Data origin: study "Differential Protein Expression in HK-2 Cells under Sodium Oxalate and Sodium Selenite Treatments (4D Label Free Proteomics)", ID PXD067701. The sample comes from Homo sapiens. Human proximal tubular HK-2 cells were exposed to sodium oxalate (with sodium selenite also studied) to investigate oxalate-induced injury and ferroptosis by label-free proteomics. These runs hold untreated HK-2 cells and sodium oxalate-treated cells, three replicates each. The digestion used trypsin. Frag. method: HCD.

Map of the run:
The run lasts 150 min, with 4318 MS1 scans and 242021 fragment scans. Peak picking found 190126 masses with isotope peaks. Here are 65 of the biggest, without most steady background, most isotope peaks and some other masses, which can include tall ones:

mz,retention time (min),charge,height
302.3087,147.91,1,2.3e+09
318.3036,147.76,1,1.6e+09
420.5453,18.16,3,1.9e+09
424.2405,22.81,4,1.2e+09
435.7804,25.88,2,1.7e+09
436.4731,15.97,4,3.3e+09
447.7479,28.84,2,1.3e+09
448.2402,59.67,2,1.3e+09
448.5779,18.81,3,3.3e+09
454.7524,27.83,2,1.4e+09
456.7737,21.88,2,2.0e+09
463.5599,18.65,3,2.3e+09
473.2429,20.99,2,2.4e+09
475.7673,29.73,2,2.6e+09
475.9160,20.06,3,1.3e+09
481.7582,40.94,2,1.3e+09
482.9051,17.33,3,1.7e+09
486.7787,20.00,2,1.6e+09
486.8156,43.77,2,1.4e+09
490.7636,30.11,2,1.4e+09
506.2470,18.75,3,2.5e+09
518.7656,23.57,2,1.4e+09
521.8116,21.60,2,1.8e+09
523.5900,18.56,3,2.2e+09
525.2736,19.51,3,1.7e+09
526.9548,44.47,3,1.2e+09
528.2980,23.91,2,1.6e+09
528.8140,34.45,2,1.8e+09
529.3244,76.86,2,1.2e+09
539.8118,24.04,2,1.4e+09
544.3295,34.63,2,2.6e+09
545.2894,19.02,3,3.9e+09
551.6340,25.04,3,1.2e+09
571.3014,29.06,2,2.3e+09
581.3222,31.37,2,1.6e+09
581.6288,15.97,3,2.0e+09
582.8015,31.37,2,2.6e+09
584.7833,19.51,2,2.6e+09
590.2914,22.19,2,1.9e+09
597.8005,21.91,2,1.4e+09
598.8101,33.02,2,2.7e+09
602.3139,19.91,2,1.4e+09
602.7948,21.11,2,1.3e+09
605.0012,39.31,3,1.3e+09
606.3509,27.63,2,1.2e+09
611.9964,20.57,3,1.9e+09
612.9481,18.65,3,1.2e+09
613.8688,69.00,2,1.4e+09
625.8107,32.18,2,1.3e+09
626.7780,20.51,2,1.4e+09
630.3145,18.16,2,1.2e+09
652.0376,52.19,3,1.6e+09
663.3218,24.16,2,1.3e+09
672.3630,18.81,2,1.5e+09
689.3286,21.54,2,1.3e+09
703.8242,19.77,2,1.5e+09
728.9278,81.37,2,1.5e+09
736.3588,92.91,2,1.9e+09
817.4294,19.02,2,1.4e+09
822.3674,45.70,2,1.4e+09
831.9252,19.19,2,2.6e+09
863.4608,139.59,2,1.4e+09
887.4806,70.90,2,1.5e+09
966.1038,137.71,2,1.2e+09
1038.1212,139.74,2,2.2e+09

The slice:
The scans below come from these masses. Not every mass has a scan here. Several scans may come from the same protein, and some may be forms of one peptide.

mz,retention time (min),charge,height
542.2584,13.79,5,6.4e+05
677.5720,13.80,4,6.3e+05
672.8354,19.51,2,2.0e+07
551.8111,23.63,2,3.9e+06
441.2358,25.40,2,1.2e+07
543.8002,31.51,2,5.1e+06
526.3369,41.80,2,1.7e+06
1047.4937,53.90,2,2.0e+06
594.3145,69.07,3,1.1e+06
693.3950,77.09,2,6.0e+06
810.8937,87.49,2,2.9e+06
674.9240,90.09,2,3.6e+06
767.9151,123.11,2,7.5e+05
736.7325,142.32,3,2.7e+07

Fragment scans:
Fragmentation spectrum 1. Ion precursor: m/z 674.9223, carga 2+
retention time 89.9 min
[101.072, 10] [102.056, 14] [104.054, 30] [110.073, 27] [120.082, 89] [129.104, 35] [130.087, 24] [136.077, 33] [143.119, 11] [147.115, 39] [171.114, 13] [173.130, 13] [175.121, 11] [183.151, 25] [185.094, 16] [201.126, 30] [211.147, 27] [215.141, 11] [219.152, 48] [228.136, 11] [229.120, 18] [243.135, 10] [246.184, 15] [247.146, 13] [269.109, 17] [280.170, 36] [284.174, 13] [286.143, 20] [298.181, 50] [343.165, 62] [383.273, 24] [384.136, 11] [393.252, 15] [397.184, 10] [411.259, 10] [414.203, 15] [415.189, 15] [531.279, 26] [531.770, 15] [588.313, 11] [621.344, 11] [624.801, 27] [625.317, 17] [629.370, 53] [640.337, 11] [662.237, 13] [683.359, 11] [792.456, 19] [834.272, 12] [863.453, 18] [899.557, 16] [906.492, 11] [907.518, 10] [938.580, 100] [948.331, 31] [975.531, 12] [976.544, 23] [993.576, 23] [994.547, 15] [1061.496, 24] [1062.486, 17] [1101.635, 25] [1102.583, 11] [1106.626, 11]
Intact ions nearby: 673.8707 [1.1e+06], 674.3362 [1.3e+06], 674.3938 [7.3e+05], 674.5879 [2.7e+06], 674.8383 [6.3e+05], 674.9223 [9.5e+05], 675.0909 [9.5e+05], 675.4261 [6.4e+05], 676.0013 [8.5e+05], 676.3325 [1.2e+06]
Top candidate: LPSIPLVPVSAQK (high)
Protein: Mitochondrial import receptor subunit TOM34 (TOMM34, Q15785)
Peak annotations:
* 101.072 = immonium Q
* 129.104 = y1-H2O
* 130.087 = y1-NH3
* 147.115 = y1
* 183.151 = a2
* 211.147 = b2
* 280.170 = b3-H2O
* 298.181 = b3
* 393.252 = b4-H2O
* 629.370 = y6
* 938.580 = y9

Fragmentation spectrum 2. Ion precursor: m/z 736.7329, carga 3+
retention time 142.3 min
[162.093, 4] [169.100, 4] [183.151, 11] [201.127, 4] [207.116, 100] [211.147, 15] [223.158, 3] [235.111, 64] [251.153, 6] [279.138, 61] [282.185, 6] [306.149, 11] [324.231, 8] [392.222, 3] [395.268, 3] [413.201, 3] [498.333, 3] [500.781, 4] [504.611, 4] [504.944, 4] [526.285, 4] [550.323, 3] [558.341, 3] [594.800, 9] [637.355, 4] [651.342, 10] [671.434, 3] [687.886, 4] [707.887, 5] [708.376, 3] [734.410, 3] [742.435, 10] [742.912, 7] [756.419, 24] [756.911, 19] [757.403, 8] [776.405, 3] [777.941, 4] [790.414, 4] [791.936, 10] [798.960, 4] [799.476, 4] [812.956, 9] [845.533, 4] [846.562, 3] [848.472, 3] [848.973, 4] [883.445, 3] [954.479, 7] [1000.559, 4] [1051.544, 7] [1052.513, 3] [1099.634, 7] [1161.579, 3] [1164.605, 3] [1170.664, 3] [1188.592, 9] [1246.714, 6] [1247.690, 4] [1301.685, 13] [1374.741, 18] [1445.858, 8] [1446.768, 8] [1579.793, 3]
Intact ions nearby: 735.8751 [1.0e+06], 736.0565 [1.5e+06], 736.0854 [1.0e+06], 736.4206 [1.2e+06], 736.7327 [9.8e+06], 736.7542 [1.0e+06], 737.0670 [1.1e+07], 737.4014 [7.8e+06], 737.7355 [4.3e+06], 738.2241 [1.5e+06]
Top candidate: SFAPILPHLAEEVFQHIPY (low)
Protein: Isoleucine--tRNA ligase, mitochondrial (IARS2, Q9NSE4), if the peptide is right
Peak annotations:
* 169.100 = int AP
* 183.151 = int PI-CO
* 207.116 = a2
* 211.147 = int PI
* 223.158 = int HL-CO
* 235.111 = b2
* 251.153 = int HL
* 279.138 = y2
* 282.185 = int API
* 306.149 = b3
* 324.231 = int PIL
* 392.222 = y3
* 395.268 = int APIL
* 413.201 = int FQH
* 526.285 = int FQHI
* 671.434 = int PILPHL
* 790.414 = y13++
* 1161.579 = y9
* 1579.793 = y13

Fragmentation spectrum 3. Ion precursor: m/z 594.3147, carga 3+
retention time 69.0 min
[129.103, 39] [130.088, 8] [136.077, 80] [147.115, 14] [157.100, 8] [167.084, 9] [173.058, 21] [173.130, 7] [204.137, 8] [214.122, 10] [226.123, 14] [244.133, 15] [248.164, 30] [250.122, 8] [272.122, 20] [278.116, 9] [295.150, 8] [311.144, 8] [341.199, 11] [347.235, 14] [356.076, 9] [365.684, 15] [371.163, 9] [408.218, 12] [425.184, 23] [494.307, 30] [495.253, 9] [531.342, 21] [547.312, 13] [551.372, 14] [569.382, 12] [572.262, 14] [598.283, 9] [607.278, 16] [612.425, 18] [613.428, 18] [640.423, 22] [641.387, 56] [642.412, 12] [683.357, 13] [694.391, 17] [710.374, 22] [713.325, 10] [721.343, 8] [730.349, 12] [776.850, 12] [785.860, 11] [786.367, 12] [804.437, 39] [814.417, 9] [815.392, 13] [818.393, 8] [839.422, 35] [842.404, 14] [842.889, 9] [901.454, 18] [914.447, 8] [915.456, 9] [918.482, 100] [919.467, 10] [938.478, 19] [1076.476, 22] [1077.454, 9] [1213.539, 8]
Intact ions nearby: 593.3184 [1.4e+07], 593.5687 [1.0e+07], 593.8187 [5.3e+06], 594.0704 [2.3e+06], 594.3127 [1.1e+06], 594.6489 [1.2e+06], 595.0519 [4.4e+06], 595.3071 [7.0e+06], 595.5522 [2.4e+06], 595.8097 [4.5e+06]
Top candidate: LPHMHNIVEYMLQR (high)
Protein: Transportin-1 (TNPO1, Q92973)
Peak annotations:
* 136.077 = immonium Y
* 365.684 = b6++
* 547.312 = y4
* 598.283 = b5-H2O
* 710.374 = y5
* 713.325 = b6-NH3
* 730.349 = b6
* 839.422 = y6
* 938.478 = y7

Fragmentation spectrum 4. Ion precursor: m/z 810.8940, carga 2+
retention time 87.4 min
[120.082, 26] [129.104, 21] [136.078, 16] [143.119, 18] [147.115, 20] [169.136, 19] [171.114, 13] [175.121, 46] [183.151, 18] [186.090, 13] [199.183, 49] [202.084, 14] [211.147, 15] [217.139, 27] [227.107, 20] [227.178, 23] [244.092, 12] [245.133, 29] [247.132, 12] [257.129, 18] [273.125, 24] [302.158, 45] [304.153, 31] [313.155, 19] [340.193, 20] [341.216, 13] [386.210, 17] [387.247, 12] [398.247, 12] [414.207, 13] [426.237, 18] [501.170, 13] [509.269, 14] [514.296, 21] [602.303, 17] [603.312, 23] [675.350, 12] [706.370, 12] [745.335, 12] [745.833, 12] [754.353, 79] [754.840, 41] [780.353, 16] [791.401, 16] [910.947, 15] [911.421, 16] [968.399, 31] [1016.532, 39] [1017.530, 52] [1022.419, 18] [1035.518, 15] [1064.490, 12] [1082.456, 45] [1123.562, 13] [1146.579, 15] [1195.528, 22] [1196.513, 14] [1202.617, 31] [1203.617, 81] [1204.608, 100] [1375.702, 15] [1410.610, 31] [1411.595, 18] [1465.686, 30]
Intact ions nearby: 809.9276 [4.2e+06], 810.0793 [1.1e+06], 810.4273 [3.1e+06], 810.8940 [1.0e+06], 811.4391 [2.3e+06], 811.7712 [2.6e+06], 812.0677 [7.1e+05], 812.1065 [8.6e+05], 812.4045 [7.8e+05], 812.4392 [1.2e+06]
Top candidate: IPGSALNGMVEMMDR (very high)
Protein: Isoleucine--tRNA ligase, mitochondrial (IARS2, Q9NSE4)
Peak annotations:
* 175.121 = y1
* 183.151 = a2
* 211.147 = b2
* 273.125 = y2-NH3
* 313.155 = int PGSA
* 386.210 = int SALN
* 398.247 = a5
* 426.237 = b5
* 745.335 = y14-H2O++
* 745.833 = y14-NH3++
* 754.353 = y14++
* 780.353 = y6
* 968.399 = y8
* 1082.456 = y9
* 1195.528 = y10
* 1410.610 = y13

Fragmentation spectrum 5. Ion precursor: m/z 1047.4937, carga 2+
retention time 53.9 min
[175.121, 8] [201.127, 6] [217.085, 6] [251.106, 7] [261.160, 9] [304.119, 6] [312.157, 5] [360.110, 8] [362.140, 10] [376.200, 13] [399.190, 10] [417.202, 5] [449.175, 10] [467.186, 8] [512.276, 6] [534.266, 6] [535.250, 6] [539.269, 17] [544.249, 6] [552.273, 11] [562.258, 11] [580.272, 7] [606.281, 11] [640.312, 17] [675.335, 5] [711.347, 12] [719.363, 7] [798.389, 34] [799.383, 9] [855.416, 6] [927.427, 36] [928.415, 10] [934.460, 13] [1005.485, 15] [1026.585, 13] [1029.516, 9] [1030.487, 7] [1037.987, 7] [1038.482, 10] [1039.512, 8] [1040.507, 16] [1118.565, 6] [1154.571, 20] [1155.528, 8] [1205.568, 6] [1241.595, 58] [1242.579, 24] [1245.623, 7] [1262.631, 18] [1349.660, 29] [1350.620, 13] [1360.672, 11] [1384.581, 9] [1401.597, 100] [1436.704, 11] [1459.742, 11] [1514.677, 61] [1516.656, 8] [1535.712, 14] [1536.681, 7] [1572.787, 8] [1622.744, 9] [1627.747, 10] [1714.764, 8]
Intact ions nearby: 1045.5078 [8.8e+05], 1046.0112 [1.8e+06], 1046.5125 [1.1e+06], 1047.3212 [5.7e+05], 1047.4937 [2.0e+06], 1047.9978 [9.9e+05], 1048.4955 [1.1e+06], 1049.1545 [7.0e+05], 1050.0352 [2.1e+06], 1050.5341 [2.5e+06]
Top candidate: YSESLLC[+57.0215]SNLESATYSNR (very high)
Protein: Mitochondrial import receptor subunit TOM34 (TOMM34, Q15785)
Peak annotations:
* 175.121 = y1
* 201.127 = int SL
* 217.085 = int SE
* 251.106 = b2
* 304.119 = int SES
* 362.140 = b3-H2O
* 376.200 = y3
* 417.202 = int SESL
* 449.175 = b4-H2O
* 467.186 = b4
* 539.269 = y4
* 552.273 = a5
* 562.258 = b5-H2O
* 580.272 = b5
* 640.312 = y5
* 675.335 = b6-H2O
* 711.347 = y6
* 798.389 = y7
* 927.427 = y8
* 1038.482 = parent-H2O++
* 1040.507 = y9
* 1154.571 = y10
* 1241.595 = y11
* 1384.581 = y12-NH3
* 1401.597 = y12
* 1514.677 = y13
* 1627.747 = y14

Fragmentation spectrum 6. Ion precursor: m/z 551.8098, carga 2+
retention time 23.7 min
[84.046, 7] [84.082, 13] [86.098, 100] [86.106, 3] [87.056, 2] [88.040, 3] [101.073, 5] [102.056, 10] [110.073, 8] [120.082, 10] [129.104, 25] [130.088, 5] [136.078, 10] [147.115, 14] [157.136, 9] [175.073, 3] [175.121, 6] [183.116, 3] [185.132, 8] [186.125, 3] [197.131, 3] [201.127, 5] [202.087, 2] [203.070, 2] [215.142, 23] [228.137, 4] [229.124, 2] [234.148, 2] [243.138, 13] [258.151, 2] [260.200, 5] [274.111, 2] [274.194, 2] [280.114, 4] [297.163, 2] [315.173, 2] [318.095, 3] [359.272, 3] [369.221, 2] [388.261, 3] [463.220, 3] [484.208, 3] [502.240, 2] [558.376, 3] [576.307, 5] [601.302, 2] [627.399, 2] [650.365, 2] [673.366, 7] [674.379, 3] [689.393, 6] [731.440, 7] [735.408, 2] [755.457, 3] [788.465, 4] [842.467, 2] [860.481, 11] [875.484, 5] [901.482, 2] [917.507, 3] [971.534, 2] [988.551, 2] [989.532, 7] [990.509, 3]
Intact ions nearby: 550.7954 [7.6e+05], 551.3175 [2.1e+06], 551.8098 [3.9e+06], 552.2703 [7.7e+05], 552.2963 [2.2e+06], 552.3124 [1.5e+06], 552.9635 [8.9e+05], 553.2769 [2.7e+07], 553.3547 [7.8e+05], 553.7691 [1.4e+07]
Top candidate: LEEGTDVVIK (very high)
Protein: Isoleucine--tRNA ligase, mitochondrial (IARS2, Q9NSE4)
Peak annotations:
* 84.046 = immonium E-H2O
* 84.082 = immonium K-NH3
* 86.098 = immonium L/I
* 88.040 = immonium D
* 102.056 = immonium E
* 129.104 = y1-H2O
* 130.088 = y1-NH3
* 147.115 = y1
* 215.142 = a2
* 243.138 = b2
* 260.200 = y2
* 359.272 = y3
* 731.440 = y7
* 842.467 = y8-H2O
* 860.481 = y8
* 989.532 = y9

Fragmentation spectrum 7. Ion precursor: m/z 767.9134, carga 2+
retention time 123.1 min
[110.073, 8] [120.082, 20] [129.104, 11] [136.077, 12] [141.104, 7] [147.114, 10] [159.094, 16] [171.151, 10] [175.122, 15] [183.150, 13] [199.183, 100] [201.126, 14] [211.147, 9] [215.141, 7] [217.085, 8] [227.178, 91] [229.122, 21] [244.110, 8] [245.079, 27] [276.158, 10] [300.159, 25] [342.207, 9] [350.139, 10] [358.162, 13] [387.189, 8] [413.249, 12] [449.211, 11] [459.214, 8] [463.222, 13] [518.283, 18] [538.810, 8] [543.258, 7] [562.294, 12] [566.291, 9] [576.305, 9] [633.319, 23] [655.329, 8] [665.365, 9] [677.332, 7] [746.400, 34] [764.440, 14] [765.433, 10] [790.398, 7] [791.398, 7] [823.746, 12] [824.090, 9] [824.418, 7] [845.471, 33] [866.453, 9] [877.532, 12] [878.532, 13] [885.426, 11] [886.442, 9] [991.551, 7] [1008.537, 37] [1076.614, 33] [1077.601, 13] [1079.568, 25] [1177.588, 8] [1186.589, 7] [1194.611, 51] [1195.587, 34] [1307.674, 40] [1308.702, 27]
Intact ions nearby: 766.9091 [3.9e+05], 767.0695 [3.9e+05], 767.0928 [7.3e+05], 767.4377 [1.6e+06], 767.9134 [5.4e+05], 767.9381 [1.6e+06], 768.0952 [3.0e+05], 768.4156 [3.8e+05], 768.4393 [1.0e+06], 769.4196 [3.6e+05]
Top candidate: DELTPIESAVSVFK (low)
Protein: NADH dehydrogenase [ubiquinone] iron-sulfur protein 3, mitochondrial (NDUFS3, O75489), if the peptide is right
Peak annotations:
* 120.082 = immonium F
* 129.104 = y1-H2O
* 147.114 = y1
* 217.085 = a2
* 245.079 = b2
* 358.162 = b3
* 459.214 = b4
* 538.810 = y10++
* 866.453 = y8
* 885.426 = b8
* 1076.614 = y10

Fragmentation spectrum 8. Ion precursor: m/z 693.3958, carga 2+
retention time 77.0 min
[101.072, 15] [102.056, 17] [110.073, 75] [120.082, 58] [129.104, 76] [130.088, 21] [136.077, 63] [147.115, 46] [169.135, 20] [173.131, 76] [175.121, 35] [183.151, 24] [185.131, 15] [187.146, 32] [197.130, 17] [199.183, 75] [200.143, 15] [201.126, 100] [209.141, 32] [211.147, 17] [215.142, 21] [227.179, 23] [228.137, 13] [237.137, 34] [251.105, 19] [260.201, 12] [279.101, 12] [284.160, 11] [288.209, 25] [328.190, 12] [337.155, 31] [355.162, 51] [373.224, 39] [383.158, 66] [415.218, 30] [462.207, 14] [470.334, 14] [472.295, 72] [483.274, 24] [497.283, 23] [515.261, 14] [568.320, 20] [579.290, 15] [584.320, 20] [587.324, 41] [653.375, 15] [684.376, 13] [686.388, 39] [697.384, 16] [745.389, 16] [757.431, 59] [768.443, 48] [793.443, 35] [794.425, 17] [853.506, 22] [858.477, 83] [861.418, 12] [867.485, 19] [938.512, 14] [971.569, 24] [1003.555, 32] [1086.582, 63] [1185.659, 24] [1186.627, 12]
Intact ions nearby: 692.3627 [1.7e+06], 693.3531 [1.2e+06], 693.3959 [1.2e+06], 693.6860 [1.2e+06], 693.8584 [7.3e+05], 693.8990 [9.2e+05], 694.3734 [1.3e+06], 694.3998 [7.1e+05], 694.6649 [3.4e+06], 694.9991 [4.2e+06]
Top candidate: SLVDLTAVDVPTR (very high)
Protein: NADH dehydrogenase [ubiquinone] iron-sulfur protein 3, mitochondrial (NDUFS3, O75489)
Peak annotations:
* 173.131 = a2
* 175.121 = y1
* 201.126 = b2
* 328.190 = int LVD
* 373.224 = y3
* 415.218 = b4
* 472.295 = y4
* 584.320 = y11-H2O++
* 587.324 = y5
* 684.376 = parent-H2O++
* 686.388 = y6
* 757.431 = y7
* 858.477 = y8
* 971.569 = y9
* 1086.582 = y10
* 1185.659 = y11

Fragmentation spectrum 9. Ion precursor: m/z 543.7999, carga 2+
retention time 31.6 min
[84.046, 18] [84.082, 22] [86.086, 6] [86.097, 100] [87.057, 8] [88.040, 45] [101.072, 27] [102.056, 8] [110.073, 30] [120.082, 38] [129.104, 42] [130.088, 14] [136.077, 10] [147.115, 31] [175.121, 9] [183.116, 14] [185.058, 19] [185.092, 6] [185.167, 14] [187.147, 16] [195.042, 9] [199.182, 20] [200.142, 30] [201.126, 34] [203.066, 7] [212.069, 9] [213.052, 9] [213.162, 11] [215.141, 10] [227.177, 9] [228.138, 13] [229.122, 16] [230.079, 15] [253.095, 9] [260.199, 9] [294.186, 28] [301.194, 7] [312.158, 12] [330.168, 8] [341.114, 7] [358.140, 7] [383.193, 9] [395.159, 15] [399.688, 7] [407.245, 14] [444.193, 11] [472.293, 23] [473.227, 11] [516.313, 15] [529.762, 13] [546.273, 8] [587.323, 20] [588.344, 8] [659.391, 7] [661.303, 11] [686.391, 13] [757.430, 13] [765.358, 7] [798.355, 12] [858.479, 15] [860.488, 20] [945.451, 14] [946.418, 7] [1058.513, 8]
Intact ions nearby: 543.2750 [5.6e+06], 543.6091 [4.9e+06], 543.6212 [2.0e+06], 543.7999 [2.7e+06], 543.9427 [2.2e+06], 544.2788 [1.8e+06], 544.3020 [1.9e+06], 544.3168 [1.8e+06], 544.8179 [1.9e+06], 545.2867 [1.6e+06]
Compared with scan 8, the neutral mass is about 299.19 Da lighter. Recurring here: scan 8's y1, y4, y5, y6, y7 and y8.
Top candidate: DLTAVDVPTR (very high)
Protein: NADH dehydrogenase [ubiquinone] iron-sulfur protein 3, mitochondrial (NDUFS3, O75489)
Peak annotations:
* 86.097 = immonium L/I
* 88.040 = a1
* 175.121 = y1
* 201.126 = a2
* 229.122 = b2
* 312.158 = b3-H2O
* 330.168 = b3
* 383.193 = b4-H2O
* 472.293 = y4
* 587.323 = y5
* 686.391 = y6
* 757.430 = y7
* 858.479 = y8

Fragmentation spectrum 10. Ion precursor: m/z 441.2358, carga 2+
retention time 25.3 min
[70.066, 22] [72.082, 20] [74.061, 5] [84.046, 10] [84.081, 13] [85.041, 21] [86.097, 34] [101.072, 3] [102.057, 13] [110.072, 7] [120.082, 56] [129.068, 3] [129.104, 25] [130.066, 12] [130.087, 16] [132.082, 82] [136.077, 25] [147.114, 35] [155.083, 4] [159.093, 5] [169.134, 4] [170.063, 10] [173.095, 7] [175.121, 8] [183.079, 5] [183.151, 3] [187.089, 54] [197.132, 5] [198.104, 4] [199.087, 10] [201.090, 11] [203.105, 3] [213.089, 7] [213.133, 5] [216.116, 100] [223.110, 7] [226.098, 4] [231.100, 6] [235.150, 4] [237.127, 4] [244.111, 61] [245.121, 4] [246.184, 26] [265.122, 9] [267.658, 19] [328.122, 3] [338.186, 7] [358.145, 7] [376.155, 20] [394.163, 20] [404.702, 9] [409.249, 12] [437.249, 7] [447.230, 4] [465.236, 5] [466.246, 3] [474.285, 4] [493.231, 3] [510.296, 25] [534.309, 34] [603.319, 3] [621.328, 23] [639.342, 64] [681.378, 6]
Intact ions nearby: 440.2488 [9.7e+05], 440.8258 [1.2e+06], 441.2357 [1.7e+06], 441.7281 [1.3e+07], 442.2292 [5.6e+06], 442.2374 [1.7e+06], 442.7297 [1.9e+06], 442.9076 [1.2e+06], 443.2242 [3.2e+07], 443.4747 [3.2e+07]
Top candidate: EAFPVYR (low)
Protein: NADH dehydrogenase [ubiquinone] iron-sulfur protein 3, mitochondrial (NDUFS3, O75489), if the peptide is right
Peak annotations:
* 70.066 = immonium P
* 72.082 = immonium V
* 84.046 = immonium E-H2O
* 102.057 = a1
* 120.082 = immonium F
* 136.077 = immonium Y
* 173.095 = a2
* 175.121 = y1
* 183.079 = b2-H2O
* 201.090 = b2
* 267.658 = y4++
* 338.186 = y2
* 534.309 = y4
* 681.378 = y5

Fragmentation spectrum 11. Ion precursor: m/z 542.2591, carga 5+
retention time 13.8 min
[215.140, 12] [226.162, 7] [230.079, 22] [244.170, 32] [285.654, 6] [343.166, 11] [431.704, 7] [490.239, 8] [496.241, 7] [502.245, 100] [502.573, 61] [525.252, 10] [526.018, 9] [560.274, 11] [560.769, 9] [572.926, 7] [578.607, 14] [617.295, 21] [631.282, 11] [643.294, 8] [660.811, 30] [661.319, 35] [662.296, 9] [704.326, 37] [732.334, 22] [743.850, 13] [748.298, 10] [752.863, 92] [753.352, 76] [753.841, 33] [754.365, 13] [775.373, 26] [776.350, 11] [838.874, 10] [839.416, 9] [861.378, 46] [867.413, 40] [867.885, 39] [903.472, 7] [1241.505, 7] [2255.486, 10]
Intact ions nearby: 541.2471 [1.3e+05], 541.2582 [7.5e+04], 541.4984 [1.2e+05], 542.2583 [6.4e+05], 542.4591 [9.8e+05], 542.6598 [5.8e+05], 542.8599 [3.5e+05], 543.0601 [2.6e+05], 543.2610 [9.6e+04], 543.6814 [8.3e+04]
Top candidate: LKGDC[+57.0215]SAELGGDPSSNSEKPHC[+57.0215]HPK (very high)
Protein: Zinc finger protein Rlf (RLF, Q13129)
Peak annotations:
* 230.079 = int GGD
* 244.170 = y2
* 502.245 = y13+++
* 560.274 = y9++
* 617.295 = y10++
* 643.294 = b6-H2O
* 660.811 = y11++
* 661.319 = y11++ M+1
* 704.326 = y12++
* 732.334 = b7
* 743.850 = y13-H2O++
* 752.863 = y13++
* 775.373 = y6
* 776.350 = b22+++
* 838.874 = y15++
* 861.378 = b8
* 903.472 = y7

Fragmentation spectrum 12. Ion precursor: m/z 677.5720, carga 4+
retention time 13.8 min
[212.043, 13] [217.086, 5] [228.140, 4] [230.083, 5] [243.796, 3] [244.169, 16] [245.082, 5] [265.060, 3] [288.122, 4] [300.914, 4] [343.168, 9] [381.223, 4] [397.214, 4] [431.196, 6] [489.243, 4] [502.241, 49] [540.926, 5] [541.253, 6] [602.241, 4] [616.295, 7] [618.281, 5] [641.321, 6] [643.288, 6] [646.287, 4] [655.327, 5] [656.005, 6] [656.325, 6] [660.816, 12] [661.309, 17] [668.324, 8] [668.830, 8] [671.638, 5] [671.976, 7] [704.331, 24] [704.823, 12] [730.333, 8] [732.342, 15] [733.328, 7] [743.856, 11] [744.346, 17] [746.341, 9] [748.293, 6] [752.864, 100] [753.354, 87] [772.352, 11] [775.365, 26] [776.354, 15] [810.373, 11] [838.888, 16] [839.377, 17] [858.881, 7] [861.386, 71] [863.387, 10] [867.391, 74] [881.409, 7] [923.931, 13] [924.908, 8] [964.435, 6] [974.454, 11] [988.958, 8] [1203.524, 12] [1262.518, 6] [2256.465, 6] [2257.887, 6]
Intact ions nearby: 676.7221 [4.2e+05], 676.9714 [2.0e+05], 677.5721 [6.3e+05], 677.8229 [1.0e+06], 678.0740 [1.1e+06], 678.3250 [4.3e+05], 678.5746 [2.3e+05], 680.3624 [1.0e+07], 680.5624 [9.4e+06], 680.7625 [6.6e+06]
Same neutral mass as scan 11, at another charge and at about the same time. The peaks in common include that scan's b22+++, y2, y6, y11++, y12++, y13++, y13+++ and y15++.
Top candidate: LKGDC[+57.0215]SAELGGDPSSNSEKPHC[+57.0215]HPK (very high)
Protein: Zinc finger protein Rlf (RLF, Q13129)
Peak annotations:
* 217.086 = int SE
* 244.169 = y2
* 288.122 = int SAE
* 381.223 = y3
* 397.214 = b4-NH3
* 431.196 = b8++
* 502.241 = y13+++
* 541.253 = y4
* 616.295 = y17+++
* 643.288 = b6-H2O
* 660.816 = y11++
* 661.309 = b6
* 704.331 = y12++
* 732.342 = b7
* 743.856 = y13-H2O++
* 744.346 = y13-NH3++
* 752.864 = y13++
* 775.365 = y6
* 776.354 = b22+++
* 810.373 = y14++
* 838.888 = y15++
* 858.881 = y16-NH3++
* 861.386 = b8
* 867.391 = y16++
* 923.931 = y17++
* 974.454 = b9
* 1203.524 = b12

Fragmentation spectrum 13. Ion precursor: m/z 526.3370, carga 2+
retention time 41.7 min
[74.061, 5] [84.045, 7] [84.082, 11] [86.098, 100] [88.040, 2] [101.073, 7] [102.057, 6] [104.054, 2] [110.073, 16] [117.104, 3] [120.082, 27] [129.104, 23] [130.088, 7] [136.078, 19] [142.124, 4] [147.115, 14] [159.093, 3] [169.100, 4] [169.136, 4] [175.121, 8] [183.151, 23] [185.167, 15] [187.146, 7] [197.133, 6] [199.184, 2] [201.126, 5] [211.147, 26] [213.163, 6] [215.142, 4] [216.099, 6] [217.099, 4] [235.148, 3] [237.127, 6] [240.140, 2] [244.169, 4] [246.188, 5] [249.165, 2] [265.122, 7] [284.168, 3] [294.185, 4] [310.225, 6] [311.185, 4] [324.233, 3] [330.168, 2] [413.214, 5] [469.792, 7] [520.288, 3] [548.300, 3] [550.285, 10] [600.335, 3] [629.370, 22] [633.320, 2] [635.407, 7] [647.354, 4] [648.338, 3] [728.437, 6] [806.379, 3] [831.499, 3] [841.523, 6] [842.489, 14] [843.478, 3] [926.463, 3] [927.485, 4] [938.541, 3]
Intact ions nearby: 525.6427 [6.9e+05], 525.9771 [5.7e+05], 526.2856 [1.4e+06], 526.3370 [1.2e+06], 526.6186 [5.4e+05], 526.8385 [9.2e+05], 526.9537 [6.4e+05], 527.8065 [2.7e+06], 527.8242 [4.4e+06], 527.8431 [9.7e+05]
Against scan 1, this peptide measures about 297.17 Da lighter. The peaks in common include scan 1's b2, y1 and y6.
Top candidate: IPLVPVSAQK (very high)
Protein: Mitochondrial import receptor subunit TOM34 (TOMM34, Q15785)
Peak annotations:
* 84.045 = immonium Q-NH3
* 84.082 = immonium K-NH3
* 86.098 = immonium L/I
* 101.073 = immonium Q
* 129.104 = y1-H2O
* 130.088 = y1-NH3
* 147.115 = y1
* 183.151 = a2
* 211.147 = b2
* 324.233 = b3
* 469.792 = y9++
* 629.370 = y6
* 728.437 = y7
* 841.523 = y8

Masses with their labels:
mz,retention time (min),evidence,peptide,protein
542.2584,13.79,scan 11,LKGDC[+57.0215]SAELGGDPSSNSEKPHC[+57.0215]HPK,RLF
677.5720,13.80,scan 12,LKGDC[+57.0215]SAELGGDPSSNSEKPHC[+57.0215]HPK,RLF
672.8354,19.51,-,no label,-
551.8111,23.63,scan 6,LEEGTDVVIK,IARS2
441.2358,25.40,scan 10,EAFPVYR (uncertain),"NDUFS3, if the peptide is right"
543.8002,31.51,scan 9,DLTAVDVPTR,NDUFS3
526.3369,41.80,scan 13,IPLVPVSAQK,TOMM34
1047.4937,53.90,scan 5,YSESLLC[+57.0215]SNLESATYSNR,TOMM34
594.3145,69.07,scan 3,LPHMHNIVEYMLQR,TNPO1
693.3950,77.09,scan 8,SLVDLTAVDVPTR,NDUFS3
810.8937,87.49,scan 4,IPGSALNGMVEMMDR,IARS2
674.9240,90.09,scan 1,LPSIPLVPVSAQK,TOMM34
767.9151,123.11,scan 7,DELTPIESAVSVFK (uncertain),"NDUFS3, if the peptide is right"
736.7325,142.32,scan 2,SFAPILPHLAEEVFQHIPY (uncertain),"IARS2, if the peptide is right"

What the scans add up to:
- Scans 1, 5 and 13: 3 peptides of Mitochondrial import receptor subunit TOM34 (TOMM34, Q15785). These scans cover residues 144-156 and 216-233 of its 309 residues.
- Scans 4 and 6: 2 peptides of Isoleucine--tRNA ligase, mitochondrial (IARS2, Q9NSE4). These scans cover residues 436-445 and 502-516 of its 1012 residues. Scan 2 may belong here too.
- Scans 8 and 9: 2 peptides of NADH dehydrogenase [ubiquinone] iron-sulfur protein 3, mitochondrial (NDUFS3, O75489). These scans cover residues 110-122 of its 264 residues. Scans 7 and 10 may belong here too.